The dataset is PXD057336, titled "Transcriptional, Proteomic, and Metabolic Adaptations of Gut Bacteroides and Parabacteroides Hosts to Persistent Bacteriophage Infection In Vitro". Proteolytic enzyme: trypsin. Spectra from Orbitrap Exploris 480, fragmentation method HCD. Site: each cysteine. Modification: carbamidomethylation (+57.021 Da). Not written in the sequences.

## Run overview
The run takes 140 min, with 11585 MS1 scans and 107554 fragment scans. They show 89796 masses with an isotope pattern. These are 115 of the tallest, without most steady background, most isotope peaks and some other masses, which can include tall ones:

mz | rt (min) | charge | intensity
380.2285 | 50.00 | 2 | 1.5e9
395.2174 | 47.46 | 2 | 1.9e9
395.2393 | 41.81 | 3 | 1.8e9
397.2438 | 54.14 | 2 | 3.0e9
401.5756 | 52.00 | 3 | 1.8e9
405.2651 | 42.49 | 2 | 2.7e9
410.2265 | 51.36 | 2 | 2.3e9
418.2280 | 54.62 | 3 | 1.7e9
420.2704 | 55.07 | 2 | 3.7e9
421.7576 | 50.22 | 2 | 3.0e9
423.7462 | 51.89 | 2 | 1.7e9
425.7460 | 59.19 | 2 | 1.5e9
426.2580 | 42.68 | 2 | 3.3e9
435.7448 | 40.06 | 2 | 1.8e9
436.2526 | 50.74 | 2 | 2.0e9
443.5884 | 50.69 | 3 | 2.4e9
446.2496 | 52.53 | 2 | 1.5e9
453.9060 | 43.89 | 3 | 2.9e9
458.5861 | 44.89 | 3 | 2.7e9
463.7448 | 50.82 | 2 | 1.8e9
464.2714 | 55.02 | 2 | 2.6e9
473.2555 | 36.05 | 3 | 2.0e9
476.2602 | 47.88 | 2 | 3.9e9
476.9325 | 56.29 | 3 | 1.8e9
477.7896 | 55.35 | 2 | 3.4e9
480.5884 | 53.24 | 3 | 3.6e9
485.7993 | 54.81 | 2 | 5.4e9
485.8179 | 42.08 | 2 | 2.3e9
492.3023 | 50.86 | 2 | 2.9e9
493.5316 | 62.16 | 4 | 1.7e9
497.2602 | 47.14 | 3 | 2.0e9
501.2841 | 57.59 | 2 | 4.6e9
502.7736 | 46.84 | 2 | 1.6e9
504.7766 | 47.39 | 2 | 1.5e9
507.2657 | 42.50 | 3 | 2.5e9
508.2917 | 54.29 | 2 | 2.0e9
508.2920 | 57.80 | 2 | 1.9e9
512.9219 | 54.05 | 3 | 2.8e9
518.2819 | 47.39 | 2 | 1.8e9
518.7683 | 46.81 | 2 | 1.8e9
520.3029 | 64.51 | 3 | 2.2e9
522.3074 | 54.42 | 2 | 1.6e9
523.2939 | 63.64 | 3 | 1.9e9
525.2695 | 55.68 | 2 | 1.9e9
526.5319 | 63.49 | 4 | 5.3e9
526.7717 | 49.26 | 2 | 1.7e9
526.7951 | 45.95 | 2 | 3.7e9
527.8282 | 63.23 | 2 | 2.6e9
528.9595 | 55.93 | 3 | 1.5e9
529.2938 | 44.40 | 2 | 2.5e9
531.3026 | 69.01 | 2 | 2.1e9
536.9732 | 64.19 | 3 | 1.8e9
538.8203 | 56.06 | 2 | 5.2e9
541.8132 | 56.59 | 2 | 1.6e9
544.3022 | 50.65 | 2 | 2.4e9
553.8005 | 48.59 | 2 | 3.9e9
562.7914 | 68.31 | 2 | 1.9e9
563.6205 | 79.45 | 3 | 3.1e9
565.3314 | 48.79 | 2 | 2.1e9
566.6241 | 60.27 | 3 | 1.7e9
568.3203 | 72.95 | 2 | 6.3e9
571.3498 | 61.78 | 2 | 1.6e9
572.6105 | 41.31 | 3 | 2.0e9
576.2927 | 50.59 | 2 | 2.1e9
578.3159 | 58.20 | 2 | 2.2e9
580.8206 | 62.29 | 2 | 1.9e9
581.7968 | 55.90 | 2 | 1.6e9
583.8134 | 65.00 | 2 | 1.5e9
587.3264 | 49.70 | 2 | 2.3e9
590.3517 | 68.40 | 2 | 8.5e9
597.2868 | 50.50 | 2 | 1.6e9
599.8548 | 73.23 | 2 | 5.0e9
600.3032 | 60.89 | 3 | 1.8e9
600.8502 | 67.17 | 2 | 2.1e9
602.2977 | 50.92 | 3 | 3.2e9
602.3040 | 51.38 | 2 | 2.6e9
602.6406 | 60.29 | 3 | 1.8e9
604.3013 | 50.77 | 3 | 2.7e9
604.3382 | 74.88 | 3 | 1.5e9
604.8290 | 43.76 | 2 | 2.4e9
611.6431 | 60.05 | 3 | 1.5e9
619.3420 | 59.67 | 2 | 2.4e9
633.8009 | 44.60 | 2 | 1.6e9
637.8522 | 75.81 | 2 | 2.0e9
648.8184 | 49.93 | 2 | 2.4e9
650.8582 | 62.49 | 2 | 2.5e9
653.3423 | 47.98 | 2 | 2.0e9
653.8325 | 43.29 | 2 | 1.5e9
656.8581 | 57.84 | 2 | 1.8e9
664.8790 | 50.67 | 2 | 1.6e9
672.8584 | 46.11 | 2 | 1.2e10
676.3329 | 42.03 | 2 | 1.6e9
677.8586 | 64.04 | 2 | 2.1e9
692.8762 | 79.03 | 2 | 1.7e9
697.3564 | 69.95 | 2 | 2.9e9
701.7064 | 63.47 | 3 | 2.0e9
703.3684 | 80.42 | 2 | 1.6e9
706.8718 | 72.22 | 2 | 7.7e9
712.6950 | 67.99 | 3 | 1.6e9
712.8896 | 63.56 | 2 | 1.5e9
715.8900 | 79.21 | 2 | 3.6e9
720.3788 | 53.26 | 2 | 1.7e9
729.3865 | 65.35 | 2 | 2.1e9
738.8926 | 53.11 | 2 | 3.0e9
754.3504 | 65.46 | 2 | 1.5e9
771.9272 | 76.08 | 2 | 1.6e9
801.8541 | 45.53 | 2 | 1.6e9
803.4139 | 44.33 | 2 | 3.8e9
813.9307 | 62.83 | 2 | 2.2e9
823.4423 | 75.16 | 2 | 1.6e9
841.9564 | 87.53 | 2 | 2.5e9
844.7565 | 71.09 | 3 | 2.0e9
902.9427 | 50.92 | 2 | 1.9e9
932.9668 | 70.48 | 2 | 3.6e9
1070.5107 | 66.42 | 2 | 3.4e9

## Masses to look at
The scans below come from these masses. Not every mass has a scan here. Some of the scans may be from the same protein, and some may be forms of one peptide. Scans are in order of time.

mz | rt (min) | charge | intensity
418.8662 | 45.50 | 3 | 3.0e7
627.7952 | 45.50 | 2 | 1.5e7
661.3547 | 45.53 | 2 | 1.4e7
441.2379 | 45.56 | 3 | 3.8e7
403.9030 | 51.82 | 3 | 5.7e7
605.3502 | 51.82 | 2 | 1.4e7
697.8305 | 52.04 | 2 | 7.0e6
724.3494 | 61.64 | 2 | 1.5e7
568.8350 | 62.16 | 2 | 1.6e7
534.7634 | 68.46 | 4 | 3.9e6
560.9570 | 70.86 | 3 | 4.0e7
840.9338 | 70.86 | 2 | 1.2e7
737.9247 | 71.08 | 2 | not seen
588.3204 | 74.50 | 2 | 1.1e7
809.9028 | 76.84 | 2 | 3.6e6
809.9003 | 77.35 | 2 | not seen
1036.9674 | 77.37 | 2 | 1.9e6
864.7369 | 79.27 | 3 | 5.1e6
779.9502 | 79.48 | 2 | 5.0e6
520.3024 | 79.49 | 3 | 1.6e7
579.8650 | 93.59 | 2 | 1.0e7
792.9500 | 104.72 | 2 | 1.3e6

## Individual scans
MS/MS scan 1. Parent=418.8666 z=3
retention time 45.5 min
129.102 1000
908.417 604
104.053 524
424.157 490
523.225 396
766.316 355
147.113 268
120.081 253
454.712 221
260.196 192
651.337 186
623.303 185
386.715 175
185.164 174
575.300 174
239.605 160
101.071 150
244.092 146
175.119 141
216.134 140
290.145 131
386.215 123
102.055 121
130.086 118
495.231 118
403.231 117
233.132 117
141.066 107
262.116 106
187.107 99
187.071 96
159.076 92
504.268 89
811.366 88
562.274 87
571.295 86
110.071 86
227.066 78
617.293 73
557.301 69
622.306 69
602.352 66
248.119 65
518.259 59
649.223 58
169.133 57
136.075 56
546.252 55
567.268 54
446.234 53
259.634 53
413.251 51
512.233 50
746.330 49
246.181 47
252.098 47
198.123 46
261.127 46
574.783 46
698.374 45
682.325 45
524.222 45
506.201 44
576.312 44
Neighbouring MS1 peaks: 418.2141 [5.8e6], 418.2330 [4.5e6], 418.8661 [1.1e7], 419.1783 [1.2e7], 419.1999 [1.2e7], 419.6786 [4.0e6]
Best hit: MSKPECDFIK - 0.99
Identified fragments:
129.10 y1-H2O+
908.42 y7+
104.05 imm(M)
147.11 y1+
120.08 imm(F)
454.71 y7++
260.20 y2+
102.06 imm(E)
130.09 y1-NH3+
811.37 y6+
562.27 y9++
649.22 int PECDF
682.33 y5+

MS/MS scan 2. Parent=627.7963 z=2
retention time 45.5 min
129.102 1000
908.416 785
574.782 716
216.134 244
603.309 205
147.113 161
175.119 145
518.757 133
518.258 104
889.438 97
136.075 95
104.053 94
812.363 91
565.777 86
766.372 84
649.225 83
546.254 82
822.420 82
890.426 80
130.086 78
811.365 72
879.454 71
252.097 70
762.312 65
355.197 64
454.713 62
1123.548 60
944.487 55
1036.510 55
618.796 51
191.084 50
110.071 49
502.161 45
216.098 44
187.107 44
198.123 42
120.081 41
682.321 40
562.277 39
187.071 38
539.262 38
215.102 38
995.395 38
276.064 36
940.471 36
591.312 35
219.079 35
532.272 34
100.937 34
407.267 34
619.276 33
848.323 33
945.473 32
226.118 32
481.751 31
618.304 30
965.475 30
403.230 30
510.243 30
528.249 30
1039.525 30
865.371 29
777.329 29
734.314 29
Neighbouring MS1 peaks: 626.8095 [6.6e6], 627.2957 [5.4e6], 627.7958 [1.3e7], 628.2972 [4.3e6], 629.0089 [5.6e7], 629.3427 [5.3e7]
The same neutral mass as scan 1, in a different charge state and at about the same time. The peaks in common include that scan's y1+, y5+, y6+, y7+, y7++ and y9++.
Best hit: MSKPECDFIK - 0.99
Identified fragments:
129.10 y1-H2O+
908.42 y7+
147.11 y1+
518.76 y8++
104.05 imm(M)
649.23 int PECDF
130.09 y1-NH3+
811.37 y6+
762.31 int PECDFI
355.20 int KPE
454.71 y7++
1123.55 y9+
1036.51 y8+
618.80 precursor-H2O++
191.08 a2+
502.16 int PECD
120.08 imm(F)
682.32 y5+
562.28 y9++
995.40 b8+
219.08 b2+
407.27 y3+
619.28 precursor-NH3++
848.32 b7+
510.24 y8-NH3++

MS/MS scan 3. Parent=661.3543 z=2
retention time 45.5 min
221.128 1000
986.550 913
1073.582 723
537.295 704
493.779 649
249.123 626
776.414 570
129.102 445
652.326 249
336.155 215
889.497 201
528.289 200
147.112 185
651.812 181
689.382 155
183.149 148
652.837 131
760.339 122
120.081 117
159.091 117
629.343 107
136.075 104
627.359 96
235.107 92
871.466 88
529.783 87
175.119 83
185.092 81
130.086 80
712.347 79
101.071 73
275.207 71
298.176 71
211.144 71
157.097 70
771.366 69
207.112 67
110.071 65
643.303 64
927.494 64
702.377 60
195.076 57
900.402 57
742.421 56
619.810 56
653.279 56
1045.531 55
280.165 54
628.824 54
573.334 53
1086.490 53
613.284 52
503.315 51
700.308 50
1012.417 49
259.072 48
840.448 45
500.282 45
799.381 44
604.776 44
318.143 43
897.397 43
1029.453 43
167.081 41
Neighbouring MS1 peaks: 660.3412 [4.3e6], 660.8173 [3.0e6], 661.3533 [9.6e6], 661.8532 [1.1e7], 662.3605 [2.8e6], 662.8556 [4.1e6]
Best hit: TFSPISGEEVKK - 0.99
Identified fragments:
221.13 a2+
986.55 y9+
1073.58 y10+
537.30 y10++
493.78 y9++
249.12 b2+
776.41 y7+
129.10 y1-H2O+
336.16 b3+
889.50 y8+
147.11 y1+
689.38 y6+
183.15 int PI-CO
652.84 precursor-NH3++
120.08 imm(F)
235.11 int FS
185.09 int SP
130.09 y1-NH3+
275.21 y2+
298.18 int SPI
211.14 int PI
157.10 int SP-CO
207.11 int FS-CO
280.17 int SPI-H2O
613.28 int PISGEE
503.32 y4+
318.14 b3-H2O+
167.08 int SP-H2O

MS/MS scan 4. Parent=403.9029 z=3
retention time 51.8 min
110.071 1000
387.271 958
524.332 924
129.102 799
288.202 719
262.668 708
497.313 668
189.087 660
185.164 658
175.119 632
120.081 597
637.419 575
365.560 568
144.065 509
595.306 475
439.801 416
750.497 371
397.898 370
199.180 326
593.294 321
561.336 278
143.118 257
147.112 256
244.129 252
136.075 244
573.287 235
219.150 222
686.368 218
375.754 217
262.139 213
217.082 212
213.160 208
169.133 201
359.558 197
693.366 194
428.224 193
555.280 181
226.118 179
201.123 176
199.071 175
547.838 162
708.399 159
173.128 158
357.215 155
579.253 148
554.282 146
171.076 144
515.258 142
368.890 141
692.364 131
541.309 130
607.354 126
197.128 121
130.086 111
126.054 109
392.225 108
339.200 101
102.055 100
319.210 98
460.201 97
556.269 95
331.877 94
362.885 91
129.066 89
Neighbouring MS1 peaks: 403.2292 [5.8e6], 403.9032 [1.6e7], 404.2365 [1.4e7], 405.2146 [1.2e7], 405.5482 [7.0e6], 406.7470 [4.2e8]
Best hit: DTDKLIHVLR - 0.99
Identified fragments:
110.07 imm(H)
387.27 y3+
524.33 y4+
288.20 y2+
262.67 y4++
497.31 y8++
189.09 a2+
185.16 int VL-CO
175.12 y1+
637.42 y5+
365.56 y9+++
439.80 y7++
750.50 y6+
397.90 precursor-H2O+++
244.13 int DK
573.29 b5+
686.37 b6+
375.75 y6++
217.08 b2+
213.16 int VL
555.28 b5-H2O+
199.07 b2-H2O+
547.84 y9++
357.22 int DKL
319.21 y5++
460.20 b4+
331.88 y8+++

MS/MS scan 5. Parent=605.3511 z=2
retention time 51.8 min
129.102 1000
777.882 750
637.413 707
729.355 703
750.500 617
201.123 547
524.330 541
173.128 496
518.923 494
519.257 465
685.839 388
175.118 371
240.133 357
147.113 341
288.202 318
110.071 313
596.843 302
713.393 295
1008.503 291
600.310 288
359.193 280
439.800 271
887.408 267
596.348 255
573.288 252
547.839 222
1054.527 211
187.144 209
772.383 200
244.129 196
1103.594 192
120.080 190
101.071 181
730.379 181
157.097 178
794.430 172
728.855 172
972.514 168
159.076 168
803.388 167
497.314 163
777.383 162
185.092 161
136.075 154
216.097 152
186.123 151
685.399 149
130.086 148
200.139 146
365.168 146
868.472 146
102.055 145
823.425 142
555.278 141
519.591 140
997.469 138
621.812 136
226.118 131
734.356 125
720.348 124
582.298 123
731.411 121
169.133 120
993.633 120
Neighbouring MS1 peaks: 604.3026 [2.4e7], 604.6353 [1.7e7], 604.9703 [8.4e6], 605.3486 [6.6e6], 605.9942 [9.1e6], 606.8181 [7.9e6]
Same neutral mass as scan 4, in a different charge state and at about the same time. Shared peaks include that scan's y1+, y2+, y4+, y5+, y6+, y7++, y8++ and y9++.
Best hit: DTDKLIHVLR - 0.99
Identified fragments:
637.41 y5+
750.50 y6+
524.33 y4+
175.12 y1+
288.20 y2+
110.07 imm(H)
596.84 precursor-NH3++
439.80 y7++
596.35 precursor-H2O++
573.29 b5+
547.84 y9++
497.31 y8++
823.43 b7+
555.28 b5-H2O+

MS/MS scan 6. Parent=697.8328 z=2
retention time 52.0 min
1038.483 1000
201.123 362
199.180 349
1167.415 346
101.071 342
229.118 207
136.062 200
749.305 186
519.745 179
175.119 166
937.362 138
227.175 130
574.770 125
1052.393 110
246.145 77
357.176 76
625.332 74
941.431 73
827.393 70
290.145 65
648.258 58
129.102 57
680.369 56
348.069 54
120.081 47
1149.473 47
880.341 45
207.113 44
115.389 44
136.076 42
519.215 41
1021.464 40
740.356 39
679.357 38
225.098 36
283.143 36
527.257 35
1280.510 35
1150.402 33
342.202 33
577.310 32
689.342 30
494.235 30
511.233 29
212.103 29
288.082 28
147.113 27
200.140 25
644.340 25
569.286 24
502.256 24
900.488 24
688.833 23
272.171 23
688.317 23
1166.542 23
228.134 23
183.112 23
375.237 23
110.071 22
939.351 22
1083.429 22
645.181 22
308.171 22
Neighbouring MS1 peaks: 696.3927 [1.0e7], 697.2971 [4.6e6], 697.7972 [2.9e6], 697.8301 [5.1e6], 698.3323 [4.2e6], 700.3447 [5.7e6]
Best hit: DLQPNSDSYTVR - 0.99
Identified fragments:
1038.48 y9+
201.12 a2+
101.07 imm(Q)
229.12 b2+
519.75 y9++
175.12 y1+
574.77 y10-H2O++
357.18 b3+
625.33 y5+
941.43 y8+
827.39 y7+
136.08 imm(Y)
1021.46 y9-NH3+
740.36 y6+
511.23 y9-NH3++
212.10 int PN
1166.54 y10+
375.24 y3+
Probable co-eluting peptide: LLDDGMTENDDR, 2+, precursor 697.30. Ions: b2+ 227.18, y2+ 290.15, b3+ 342.20, y4+ 519.22, y5+ 648.26, y6+ 749.31, y7+ 880.34, y8+ 937.36, y9+ 1052.39, y10+ 1167.42, y11+ 1280.51

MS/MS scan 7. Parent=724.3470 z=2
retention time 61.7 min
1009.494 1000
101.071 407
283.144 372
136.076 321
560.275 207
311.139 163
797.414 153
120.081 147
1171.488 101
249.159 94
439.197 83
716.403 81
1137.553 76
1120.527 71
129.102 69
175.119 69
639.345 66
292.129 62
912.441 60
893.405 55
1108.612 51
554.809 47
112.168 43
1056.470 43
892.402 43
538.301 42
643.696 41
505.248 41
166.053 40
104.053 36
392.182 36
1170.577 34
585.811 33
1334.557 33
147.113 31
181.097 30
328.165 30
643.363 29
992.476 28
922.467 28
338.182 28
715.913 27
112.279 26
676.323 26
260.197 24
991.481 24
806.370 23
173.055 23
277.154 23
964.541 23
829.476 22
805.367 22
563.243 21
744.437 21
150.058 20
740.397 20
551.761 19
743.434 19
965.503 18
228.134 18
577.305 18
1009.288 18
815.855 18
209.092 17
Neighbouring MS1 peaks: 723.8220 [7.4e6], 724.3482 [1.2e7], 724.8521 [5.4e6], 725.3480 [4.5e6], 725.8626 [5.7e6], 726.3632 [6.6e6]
Best hit: FYQPDGTTSLYR - 0.99
Identified fragments:
1009.49 y9+
101.07 imm(Q)
283.14 a2+
136.08 imm(Y)
560.28 y10-H2O++
311.14 b2+
797.41 y7+
120.08 imm(F)
439.20 b3+
1137.55 y10+
1120.53 y10-NH3+
175.12 y1+
639.35 y5+
292.13 int YQ
912.44 y8+
538.30 y4+
505.25 y9++
992.48 y9-NH3+
338.18 y2+
991.48 y9-H2O+
173.06 int DG
740.40 y6+
Probable co-eluting peptide: IYDYSELSDADR, 2+, precursor 723.82. Ions: b2+ 277.15, b3+ 392.18, y5+ 563.24, y6+ 676.32, y7+ 805.37, y8+ 892.40

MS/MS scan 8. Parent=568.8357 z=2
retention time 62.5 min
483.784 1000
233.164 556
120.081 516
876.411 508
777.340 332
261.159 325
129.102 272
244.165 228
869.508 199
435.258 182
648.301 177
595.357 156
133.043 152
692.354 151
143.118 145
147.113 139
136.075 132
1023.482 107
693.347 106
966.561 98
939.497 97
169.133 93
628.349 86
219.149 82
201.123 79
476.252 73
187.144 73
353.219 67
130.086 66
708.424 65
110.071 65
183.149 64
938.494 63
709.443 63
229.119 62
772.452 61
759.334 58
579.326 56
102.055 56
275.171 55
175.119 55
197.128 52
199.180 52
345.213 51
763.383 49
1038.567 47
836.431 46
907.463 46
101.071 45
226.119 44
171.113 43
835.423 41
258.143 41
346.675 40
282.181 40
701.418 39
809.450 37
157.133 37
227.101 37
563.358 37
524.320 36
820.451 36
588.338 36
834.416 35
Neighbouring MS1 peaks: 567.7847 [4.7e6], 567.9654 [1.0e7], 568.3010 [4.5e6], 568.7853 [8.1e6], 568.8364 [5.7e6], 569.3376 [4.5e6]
Best hit: GIPPAIAIEQK - 0.99
Identified fragments:
483.78 y9++
129.10 y1-H2O+
869.51 y8+
435.26 y8++
143.12 a2+
147.11 y1+
966.56 y9+
353.22 int PAIA
130.09 y1-NH3+
772.45 y7+
102.06 imm(E)
275.17 y2+
101.07 imm(Q)
171.11 b2+
258.14 y2-NH3+
282.18 int PAI
701.42 y6+
563.36 int PPAIAI
588.34 y5+
Probable co-eluting peptide: LFVEGDMTPK, 2+, precursor 568.79. Ions: y2+ 244.17, b2+ 261.16, y3+ 345.21, y4+ 476.25, y6+ 648.30, y7+ 777.34, y8+ 876.41, y9+ 1023.48

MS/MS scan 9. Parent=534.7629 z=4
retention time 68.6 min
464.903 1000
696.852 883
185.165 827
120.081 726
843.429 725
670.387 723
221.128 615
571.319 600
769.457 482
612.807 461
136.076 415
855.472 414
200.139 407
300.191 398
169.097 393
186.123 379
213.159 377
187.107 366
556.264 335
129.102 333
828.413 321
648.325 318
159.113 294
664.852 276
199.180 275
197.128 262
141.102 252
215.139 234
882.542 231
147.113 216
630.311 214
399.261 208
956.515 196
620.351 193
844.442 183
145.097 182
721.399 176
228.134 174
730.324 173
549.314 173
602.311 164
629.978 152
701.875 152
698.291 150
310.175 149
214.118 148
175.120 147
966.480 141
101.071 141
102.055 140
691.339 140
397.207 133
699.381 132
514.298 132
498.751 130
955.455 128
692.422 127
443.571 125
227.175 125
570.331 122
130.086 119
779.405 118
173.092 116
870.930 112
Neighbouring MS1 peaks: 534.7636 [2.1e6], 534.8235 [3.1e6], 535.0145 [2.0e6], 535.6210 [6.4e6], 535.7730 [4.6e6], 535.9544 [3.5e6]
Best hit: TFFDNLQLDKHDTDVATR - 0.60 or none of these - 0.40
Identified fragments:
120.08 imm(F)
221.13 a2+
630.31 y16+++ isotope
629.98 y16+++
175.12 y1+
101.07 imm(Q)
691.34 y12-NH3++
870.93 y15++
Probable co-eluting peptide: SVIVVGPELR, 2+, precursor 534.82. Ions: b2+ 187.11, b3+ 300.19, b4+ 399.26, y4+ 514.30, y5+ 571.32, y6+ 670.39, y7+ 769.46, y8+ 882.54

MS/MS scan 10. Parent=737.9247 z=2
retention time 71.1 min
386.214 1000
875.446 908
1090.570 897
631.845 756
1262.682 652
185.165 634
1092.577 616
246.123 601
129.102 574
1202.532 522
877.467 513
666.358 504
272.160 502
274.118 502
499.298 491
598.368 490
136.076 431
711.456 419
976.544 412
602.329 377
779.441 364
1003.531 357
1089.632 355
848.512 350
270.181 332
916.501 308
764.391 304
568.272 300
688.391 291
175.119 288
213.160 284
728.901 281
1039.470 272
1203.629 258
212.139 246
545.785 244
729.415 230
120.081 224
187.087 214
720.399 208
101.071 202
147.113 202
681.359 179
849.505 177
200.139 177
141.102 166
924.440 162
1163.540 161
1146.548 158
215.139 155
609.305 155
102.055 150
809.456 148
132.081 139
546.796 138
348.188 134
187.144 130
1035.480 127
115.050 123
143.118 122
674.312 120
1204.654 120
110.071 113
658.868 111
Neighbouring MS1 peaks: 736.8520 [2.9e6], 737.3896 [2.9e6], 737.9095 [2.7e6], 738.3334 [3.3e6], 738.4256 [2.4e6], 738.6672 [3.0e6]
Best hit: VIGIDEHLVIPNR - 0.99
Identified fragments:
386.21 y3+
631.85 y11++
1262.68 y11+
185.17 a2+
1092.58 y9+
877.47 b8+
499.30 y4+
598.37 y5+
711.46 y6+
976.54 b9+
1089.63 b10+
848.51 y7+
270.18 b3+
764.39 b7+
688.39 y12++
175.12 y1+
213.16 b2+
729.42 precursor-NH3++
102.06 imm(E)
546.80 y9++
110.07 imm(H)
Probable co-eluting peptide: TGIISSHLGSFLSR, 2+, precursor 737.90. Ions: b3+ 272.16, y6+ 666.36, y7+ 779.44, y8+ 916.50, y9+ 1003.53, y10+ 1090.57

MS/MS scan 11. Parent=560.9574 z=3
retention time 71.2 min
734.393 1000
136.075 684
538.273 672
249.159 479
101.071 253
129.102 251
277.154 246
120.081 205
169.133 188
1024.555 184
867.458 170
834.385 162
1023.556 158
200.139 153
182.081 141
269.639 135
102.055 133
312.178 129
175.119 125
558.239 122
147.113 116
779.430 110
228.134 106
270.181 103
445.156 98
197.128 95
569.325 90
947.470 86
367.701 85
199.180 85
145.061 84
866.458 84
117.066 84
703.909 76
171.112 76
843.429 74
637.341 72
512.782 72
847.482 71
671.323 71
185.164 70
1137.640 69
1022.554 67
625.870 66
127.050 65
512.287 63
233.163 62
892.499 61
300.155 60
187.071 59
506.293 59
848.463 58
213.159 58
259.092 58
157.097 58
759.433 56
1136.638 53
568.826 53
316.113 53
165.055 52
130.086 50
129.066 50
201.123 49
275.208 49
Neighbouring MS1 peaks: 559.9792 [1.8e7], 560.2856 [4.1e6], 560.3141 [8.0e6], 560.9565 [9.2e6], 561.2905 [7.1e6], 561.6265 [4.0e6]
Best hit: YLLGEEEIPVPEHR - 0.99
Identified fragments:
734.39 y6+
136.08 imm(Y)
538.27 y4+
249.16 a2+
277.15 b2+
169.13 int PV-CO
834.39 b7+
269.64 y4++
102.06 imm(E)
312.18 y2+
175.12 y1+
445.16 int GEEE
197.13 int PV
947.47 b8+
367.70 y6++
171.11 int LG
637.34 y5+
847.48 y7+
300.16 int LGE
187.07 int GE
259.09 int EE
316.11 int GEE

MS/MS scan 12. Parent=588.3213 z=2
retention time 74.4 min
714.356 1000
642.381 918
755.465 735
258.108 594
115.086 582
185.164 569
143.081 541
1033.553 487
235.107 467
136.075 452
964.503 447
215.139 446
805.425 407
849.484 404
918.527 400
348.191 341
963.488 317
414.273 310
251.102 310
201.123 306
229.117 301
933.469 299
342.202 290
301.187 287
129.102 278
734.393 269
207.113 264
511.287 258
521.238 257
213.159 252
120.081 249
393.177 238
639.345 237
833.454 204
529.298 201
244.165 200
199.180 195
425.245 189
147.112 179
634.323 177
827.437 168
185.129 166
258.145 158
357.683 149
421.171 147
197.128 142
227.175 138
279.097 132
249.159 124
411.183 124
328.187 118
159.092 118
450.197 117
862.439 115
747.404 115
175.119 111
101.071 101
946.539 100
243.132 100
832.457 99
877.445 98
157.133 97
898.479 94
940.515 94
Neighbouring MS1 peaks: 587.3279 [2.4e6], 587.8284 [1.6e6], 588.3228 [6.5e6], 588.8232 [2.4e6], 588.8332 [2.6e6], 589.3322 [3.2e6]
Best hit: AADYIIDIGPK - 0.99
Identified fragments:
642.38 y6+
755.47 y7+
258.11 b3+
115.09 a2+
143.08 b2+
1033.55 y9+
136.08 imm(Y)
918.53 y8+
414.27 y4+
342.20 int IID
301.19 y3+
129.10 y1-H2O+
511.29 y5-H2O+
393.18 a4+
529.30 y5+
244.17 y2+
147.11 y1+
421.17 b4+

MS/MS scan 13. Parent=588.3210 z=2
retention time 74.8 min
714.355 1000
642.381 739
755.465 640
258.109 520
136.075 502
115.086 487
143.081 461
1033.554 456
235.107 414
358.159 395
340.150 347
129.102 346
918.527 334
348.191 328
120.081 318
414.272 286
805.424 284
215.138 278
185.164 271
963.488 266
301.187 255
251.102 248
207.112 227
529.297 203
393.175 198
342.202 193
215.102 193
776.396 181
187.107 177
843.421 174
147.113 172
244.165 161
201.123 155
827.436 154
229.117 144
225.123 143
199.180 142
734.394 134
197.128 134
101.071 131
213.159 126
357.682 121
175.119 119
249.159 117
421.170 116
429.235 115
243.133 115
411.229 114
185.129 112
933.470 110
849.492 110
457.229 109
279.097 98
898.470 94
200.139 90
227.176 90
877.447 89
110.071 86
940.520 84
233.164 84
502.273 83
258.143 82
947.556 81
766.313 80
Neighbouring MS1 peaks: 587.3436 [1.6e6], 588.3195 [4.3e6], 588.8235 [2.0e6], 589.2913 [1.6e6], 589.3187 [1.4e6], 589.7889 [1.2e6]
The same precursor as scan 12 and at about the same time. Shared peaks include scan 12's y2+, y3+, y4+, y5+, y6+, y7+, y8+ and y9+.
Best hit: AADYIIDIGPK - 0.99
Identified fragments:
642.38 y6+
755.47 y7+
258.11 b3+
136.08 imm(Y)
115.09 a2+
143.08 b2+
1033.55 y9+
129.10 y1-H2O+
918.53 y8+
414.27 y4+
301.19 y3+
529.30 y5+
393.18 a4+
342.20 int IID
147.11 y1+
244.17 y2+
421.17 b4+

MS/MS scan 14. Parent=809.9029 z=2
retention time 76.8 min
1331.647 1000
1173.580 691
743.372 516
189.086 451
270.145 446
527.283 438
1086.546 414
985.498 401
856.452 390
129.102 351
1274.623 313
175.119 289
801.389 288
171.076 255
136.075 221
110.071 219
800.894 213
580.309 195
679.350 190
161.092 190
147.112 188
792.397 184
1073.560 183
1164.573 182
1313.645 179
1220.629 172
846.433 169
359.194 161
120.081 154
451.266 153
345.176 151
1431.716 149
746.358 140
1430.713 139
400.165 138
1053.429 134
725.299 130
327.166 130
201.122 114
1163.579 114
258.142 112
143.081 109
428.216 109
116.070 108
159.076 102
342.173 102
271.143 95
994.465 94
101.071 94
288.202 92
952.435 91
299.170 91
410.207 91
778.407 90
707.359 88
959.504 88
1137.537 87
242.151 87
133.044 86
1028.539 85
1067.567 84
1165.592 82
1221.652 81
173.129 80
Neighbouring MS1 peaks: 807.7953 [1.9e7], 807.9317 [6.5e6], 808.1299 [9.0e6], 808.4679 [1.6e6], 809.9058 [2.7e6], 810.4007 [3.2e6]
Best hit: STVGTSTEIYEYLR - 0.99
Identified fragments:
1331.65 y11+
1173.58 y9+
743.37 y5+
189.09 b2+
270.15 b3-H2O+
1086.55 y8+
985.50 y7+
856.45 y6+
1274.62 y10+
175.12 y1+
801.39 precursor-NH3++
171.08 b2-H2O+
136.08 imm(Y)
800.89 precursor-H2O++
580.31 y4+
161.09 a2+
1313.65 y11-H2O+
359.19 int TVGT
451.27 y3+
345.18 b4+
1431.72 y12+ isotope
1430.71 y12+
327.17 b4-H2O+
201.12 int TV
258.14 int TVG
428.22 b5-H2O+
159.08 int GT
288.20 y2+
173.13 int TV-CO

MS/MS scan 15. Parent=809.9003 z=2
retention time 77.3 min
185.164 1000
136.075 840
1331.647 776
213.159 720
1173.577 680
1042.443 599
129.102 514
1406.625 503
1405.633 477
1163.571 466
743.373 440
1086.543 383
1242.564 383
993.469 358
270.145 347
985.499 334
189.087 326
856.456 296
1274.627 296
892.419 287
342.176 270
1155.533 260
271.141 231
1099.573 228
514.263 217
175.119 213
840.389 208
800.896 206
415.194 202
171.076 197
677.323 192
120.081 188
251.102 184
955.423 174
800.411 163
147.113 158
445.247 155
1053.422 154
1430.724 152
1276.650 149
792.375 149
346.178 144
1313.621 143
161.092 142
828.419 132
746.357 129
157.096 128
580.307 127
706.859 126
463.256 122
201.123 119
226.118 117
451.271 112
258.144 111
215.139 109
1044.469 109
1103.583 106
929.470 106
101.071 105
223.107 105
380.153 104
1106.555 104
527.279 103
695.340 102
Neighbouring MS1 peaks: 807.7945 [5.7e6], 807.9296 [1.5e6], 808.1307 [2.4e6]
Same precursor as scan 14. Recurring here: that scan's y5+, y6+, y7+, y8+, y9+, y10+, y11+ and y12+.
Best hit: STVGTSTEIYEYLR - 0.99
Identified fragments:
136.08 imm(Y)
1331.65 y11+
1173.58 y9+
743.37 y5+
1086.54 y8+
270.15 b3-H2O+
985.50 y7+
189.09 b2+
856.46 y6+
1274.63 y10+
175.12 y1+
800.90 precursor-H2O++
171.08 b2-H2O+
1430.72 y12+
161.09 a2+
580.31 y4+
706.86 y12-H2O++
258.14 int TVG

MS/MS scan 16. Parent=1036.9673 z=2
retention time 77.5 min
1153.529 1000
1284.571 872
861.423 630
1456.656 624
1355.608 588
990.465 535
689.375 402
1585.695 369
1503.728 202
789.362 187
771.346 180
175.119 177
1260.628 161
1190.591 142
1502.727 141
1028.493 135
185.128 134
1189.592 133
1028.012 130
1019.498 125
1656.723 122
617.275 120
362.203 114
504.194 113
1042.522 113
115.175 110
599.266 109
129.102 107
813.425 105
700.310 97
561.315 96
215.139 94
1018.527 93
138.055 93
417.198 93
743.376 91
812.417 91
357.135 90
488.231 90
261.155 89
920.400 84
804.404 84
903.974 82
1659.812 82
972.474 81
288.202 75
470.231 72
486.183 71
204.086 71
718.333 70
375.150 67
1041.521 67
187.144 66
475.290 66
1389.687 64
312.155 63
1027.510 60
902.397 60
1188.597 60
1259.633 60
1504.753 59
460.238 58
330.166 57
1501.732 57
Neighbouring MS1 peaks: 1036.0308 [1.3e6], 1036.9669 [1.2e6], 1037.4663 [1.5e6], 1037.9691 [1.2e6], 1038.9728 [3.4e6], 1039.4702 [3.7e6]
Best hit: LTDSAETAMYEGDGACLLR - 0.99
Identified fragments:
1153.53 y10+
1284.57 y11+
861.42 y8+
1456.66 y13+
1355.61 y12+
990.47 y9+
689.38 y6+
1585.70 y14+
789.36 b8+
771.35 b8-H2O+
175.12 y1+
1656.72 y15+
617.28 b6+
599.27 b6-H2O+
700.31 b7-H2O+
561.32 y4+
215.14 b2+
417.20 b4+
488.23 b5+
920.40 b9+
804.40 y7+
288.20 y2+
375.15 int TDSA
187.14 a2+
312.16 b3-H2O+
902.40 b9-H2O+
460.24 a5+
330.17 b3+
Probable co-eluting peptide: LAVEGVNQAFTQSSYLTNK, 2+, precursor 1035.53. Ions: b2+ 185.13, y2+ 261.16, y3+ 362.20, y4+ 475.29, y7+ 812.42, y9+ 1041.52, y11+ 1259.63, y13+ 1501.73

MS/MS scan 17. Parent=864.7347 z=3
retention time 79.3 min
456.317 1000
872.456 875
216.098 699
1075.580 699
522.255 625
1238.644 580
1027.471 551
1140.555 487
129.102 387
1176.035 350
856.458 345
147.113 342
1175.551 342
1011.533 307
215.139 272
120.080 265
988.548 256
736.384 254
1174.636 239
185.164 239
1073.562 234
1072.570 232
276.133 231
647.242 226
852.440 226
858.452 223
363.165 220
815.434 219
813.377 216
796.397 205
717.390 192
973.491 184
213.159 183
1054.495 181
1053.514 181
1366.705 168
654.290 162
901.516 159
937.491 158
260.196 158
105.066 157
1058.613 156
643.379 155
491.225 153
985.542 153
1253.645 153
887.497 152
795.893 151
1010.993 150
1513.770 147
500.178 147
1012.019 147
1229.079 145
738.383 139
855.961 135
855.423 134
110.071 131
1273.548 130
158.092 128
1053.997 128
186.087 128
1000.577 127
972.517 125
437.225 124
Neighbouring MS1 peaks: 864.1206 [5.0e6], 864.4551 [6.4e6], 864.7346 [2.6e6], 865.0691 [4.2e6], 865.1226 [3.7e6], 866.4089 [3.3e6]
Best hit: ELDECSERPGEFASIGGDLQNLR - 0.90
Identified fragments:
872.46 y8+
856.46 y16-H2O++
1175.55 y21++
215.14 a2+
120.08 imm(F)
1072.57 y10+
647.24 b5+
815.43 y7+
973.49 y18++
1053.51 y19++
643.38 y5+
985.54 y9+
855.42 y8-NH3+
158.09 y1-NH3+
Probable co-eluting peptide: SQFQYSSAM[+15.9949]QVPVLK, 2+, precursor 864.93. Ions: y1+ 147.11, b2+ 216.10, y2+ 260.20, b3+ 363.17, y4+ 456.32, b4+ 491.23, b5+ 654.29, y8+ 901.52, y9+ 988.55, y10+ 1075.58, y11+ 1238.64, b11+ 1273.55, y12+ 1366.71, y13+ 1513.77

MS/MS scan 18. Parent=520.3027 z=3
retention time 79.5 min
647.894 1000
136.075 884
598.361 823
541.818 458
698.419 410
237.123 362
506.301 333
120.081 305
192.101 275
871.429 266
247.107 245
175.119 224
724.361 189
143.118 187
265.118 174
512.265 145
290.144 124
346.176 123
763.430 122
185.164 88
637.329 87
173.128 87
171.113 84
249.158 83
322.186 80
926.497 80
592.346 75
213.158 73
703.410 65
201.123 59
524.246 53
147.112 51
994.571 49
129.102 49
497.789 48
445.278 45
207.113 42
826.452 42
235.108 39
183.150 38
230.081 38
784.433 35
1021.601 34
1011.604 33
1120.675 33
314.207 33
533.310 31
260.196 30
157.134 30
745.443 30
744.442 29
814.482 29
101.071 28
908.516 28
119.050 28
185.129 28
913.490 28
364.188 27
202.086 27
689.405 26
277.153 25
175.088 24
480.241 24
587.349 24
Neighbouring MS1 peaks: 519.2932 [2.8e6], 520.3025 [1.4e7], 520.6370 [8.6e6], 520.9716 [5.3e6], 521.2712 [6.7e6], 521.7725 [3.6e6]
Best hit: YTVLAPILLREDR - 0.99
Identified fragments:
647.89 y11++
136.08 imm(Y)
598.36 y10++
541.82 y9++
698.42 y12++
237.12 a2+
506.30 y8++
247.11 b2-H2O+
175.12 y1+
265.12 b2+
290.14 y2+
346.18 b3-H2O+
185.16 int VL-CO
173.13 int TV-CO
213.16 int VL
201.12 int TV
994.57 y8-NH3+
497.79 y8-NH3++
784.43 y6-NH3+
314.21 int TVL
533.31 y9-NH3++
157.13 int LA-CO
185.13 int LA
364.19 b3+
Probable co-eluting peptide: AVFSLSDFR, 2+, precursor 521.27. Ions: b2+ 171.11, y2+ 322.19, y4+ 524.25, y5+ 637.33, y6+ 724.36, y7+ 871.43

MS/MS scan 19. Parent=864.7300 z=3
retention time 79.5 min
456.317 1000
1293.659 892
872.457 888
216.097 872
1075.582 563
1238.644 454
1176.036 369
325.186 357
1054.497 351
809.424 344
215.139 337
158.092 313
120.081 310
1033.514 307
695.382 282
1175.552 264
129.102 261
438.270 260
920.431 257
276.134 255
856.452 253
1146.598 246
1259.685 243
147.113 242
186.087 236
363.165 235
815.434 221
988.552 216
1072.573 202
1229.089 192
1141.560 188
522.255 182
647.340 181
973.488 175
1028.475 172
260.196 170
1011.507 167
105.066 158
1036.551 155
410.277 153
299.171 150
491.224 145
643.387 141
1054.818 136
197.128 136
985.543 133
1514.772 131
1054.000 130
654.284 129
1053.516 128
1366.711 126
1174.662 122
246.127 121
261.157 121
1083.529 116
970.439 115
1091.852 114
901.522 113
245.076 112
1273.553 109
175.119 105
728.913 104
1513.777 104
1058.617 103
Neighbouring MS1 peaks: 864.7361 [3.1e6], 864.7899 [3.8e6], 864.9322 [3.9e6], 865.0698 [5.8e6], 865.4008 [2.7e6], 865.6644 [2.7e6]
The same precursor as scan 17 and at about the same time. Shared peaks include that scan's y5+, y7+, y8+, y9+, y10+ and y18++.
Best hit: ELDECSERPGEFASIGGDLQNLR - 0.90
Identified fragments:
872.46 y8+
215.14 a2+
158.09 y1-NH3+
120.08 imm(F)
856.45 y16-H2O++
815.43 y7+
1072.57 y10+
973.49 y18++
643.39 y5+
985.54 y9+
175.12 y1+
Probable co-eluting peptide: SQFQYSSAM[+15.9949]QVPVLK, 2+, precursor 864.93. Ions: y1+ 147.11, b2+ 216.10, y2+ 260.20, b3+ 363.17, y4+ 456.32, b4+ 491.22, b5+ 654.28, y8+ 901.52, y9+ 988.55, y10+ 1075.58, y11+ 1238.64, b11+ 1273.55, y13+ 1513.78

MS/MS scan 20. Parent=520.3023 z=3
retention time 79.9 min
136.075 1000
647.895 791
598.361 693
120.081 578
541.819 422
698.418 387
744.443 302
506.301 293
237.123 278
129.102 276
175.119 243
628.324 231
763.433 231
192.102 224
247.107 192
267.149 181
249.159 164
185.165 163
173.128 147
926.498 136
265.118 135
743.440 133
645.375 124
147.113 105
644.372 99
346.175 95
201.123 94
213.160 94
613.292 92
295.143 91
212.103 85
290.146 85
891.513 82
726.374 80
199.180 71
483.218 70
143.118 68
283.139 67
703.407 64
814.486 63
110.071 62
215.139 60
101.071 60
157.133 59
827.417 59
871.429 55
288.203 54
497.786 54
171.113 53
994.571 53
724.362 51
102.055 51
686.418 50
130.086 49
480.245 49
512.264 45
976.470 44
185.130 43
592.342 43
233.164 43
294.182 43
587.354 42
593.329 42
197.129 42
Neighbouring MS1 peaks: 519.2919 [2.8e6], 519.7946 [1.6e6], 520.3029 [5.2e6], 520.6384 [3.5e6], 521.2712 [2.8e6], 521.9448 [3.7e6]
The same precursor as scan 18 and at about the same time. The peaks in common include that scan's b2+, y1+, y2+, y8++, y9++, y10++, y11++ and y12++.
Best hit: YTVLAPILLREDR - 0.99
Identified fragments:
136.08 imm(Y)
647.90 y11++
598.36 y10++
541.82 y9++
698.42 y12++
506.30 y8++
237.12 a2+
175.12 y1+
247.11 b2-H2O+
185.17 int VL-CO
173.13 int TV-CO
265.12 b2+
346.18 b3-H2O+
201.12 int TV
213.16 int VL
290.15 y2+
157.13 int LA-CO
497.79 y8-NH3++
994.57 y8-NH3+
102.06 imm(E)
185.13 int LA

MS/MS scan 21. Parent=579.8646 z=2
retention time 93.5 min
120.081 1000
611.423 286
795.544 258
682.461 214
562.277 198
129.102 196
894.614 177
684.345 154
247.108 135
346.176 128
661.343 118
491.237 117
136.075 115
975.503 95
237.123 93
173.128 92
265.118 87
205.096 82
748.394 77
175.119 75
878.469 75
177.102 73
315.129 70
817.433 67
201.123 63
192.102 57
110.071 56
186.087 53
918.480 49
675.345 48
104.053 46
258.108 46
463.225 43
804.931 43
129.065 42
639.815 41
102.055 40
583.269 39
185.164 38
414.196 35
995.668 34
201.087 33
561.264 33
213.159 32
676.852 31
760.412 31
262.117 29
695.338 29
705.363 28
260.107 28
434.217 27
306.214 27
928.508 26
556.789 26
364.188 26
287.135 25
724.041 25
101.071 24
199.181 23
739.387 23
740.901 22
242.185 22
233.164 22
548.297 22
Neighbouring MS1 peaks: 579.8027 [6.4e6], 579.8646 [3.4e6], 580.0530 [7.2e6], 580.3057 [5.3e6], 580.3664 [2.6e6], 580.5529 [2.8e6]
Relative to scan 20, this peptide measures about 400.17 Da lighter. Recurring here: that scan's b2+ and y1+. Shifted by that mass, divided by the ion's charge: that scan's y8++ to 306.21 (y5++ here).
Best hit: YTVLAPILLR - 0.99
Identified fragments:
611.42 y5+
795.54 y7+
682.46 y6+
894.61 y8+
247.11 b2-H2O+
346.18 b3-H2O+
136.08 imm(Y)
237.12 a2+
265.12 b2+
175.12 y1+
995.67 y9+
306.21 y5++
364.19 b3+
Probable co-eluting peptide: FGGAEVFIKPASHGTGVVAGGAMR, 4+, precursor 579.80. Ions: b2+ 205.10, b3+ 262.12, y4+ 434.22, y5+ 491.24, b6+ 561.26, y6+ 562.28, y7+ 661.34, y8+ 760.41, y9+ 817.43, y10+ 918.48, y11+ 975.50

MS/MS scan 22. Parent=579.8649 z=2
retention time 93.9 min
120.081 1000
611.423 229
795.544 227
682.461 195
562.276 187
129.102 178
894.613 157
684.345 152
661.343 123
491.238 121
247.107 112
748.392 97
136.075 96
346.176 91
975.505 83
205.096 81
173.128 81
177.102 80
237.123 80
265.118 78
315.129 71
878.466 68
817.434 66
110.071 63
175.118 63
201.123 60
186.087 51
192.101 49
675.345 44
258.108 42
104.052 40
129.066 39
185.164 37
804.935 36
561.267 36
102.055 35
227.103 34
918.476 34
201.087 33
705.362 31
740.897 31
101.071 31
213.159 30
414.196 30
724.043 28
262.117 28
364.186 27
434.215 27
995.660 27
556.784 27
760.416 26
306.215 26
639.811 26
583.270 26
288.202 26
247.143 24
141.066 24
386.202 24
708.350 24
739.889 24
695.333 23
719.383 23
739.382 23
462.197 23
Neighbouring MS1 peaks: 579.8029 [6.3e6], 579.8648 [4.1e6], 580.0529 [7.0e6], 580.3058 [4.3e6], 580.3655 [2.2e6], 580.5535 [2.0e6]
The same precursor as scan 21 and at about the same time. Recurring here: that scan's b3+, y1+, y5+, y5++, y6+, y7+, y8+ and y9+.
Best hit: YTVLAPILLR - 0.99
Identified fragments:
611.42 y5+
795.54 y7+
682.46 y6+
894.61 y8+
247.11 b2-H2O+
136.08 imm(Y)
346.18 b3-H2O+
237.12 a2+
265.12 b2+
175.12 y1+
364.19 b3+
995.66 y9+
306.22 y5++
288.20 y2+
Probable co-eluting peptide: FGGAEVFIKPASHGTGVVAGGAMR, 4+, precursor 579.80. Ions: b2+ 205.10, b3+ 262.12, y4+ 434.22, b5+ 462.20, y5+ 491.24, b6+ 561.27, y6+ 562.28, y7+ 661.34, y8+ 760.42, y9+ 817.43, y10+ 918.48, y11+ 975.51

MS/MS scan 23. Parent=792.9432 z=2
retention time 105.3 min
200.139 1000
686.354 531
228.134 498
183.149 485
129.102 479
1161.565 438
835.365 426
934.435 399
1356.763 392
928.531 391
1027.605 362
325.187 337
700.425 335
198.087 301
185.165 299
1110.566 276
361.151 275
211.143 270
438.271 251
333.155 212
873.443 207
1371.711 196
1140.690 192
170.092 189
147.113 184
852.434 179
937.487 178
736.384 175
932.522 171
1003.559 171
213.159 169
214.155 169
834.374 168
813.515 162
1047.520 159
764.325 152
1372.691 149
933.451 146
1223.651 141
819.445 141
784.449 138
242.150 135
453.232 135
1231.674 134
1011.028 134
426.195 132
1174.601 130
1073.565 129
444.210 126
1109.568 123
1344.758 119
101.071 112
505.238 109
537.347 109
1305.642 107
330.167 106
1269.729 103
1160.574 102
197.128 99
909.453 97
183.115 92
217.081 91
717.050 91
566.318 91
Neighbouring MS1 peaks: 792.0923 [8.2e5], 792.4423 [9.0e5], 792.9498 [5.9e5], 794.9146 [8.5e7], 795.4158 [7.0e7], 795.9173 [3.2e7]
Best hit: NISELVDLPITELK via the M+1 peak - 0.99
Identified fragments:
200.14 a2+
228.13 b2+
129.10 y1-H2O+
1356.76 y12+
928.53 y8+
1027.61 y9+
700.43 y6+
1140.69 y10+
147.11 y1+
813.52 y7+
426.20 b4-H2O+
444.21 b4+
330.17 int ISE
1269.73 y11+

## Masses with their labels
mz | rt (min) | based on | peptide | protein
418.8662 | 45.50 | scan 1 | MSKPECDFIK | uvrA
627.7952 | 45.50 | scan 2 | MSKPECDFIK | uvrA
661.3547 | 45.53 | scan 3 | TFSPISGEEVKK | uvrA
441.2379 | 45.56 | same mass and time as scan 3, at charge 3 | TFSPISGEEVKK | uvrA
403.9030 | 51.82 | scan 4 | DTDKLIHVLR | uvrA
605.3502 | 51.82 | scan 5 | DTDKLIHVLR | uvrA
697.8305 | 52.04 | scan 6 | DLQPNSDSYTVR | uvrA
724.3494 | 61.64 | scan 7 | FYQPDGTTSLYR | uvrA
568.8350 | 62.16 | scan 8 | GIPPAIAIEQK | uvrA
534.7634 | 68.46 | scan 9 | TFFDNLQLDKHDTDVATR (uncertain) | uvrA, if the peptide is right
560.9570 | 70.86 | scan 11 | YLLGEEEIPVPEHR | uvrA
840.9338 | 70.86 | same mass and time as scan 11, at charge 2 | YLLGEEEIPVPEHR | uvrA
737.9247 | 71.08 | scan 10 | VIGIDEHLVIPNR | uvrA
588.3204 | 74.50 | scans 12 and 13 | AADYIIDIGPK | uvrA
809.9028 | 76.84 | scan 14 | STVGTSTEIYEYLR | uvrA
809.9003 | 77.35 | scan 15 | STVGTSTEIYEYLR | uvrA
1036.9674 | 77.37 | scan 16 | LTDSAETAMYEGDGACLLR | uvrA
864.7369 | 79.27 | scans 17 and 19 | ELDECSERPGEFASIGGDLQNLR | uvrA
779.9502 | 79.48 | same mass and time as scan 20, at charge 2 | YTVLAPILLREDR | uvrA
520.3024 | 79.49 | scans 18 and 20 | YTVLAPILLREDR | uvrA
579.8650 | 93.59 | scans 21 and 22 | YTVLAPILLR | uvrA
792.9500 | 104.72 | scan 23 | NISELVDLPITELK via the M+1 peak | uvrA

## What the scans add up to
- Scans 1, 2, 3, 4, 5, 6, 7, 8, 10, 11, 12, 13, 14, 15, 16, 17, 18, 19, 20, 21, 22 and 23: 15 peptides of UvrABC system protein A (uvrA, A0A3E4KPV8, Bacteroides intestinalis). These scans cover residues 71-91, 99-112, 121-132, 151-163, 219-249, 287-299, 409-422, 505-514, 535-545, 561-586 and 641-663 of its 925 residues. Scan 9 may belong here too.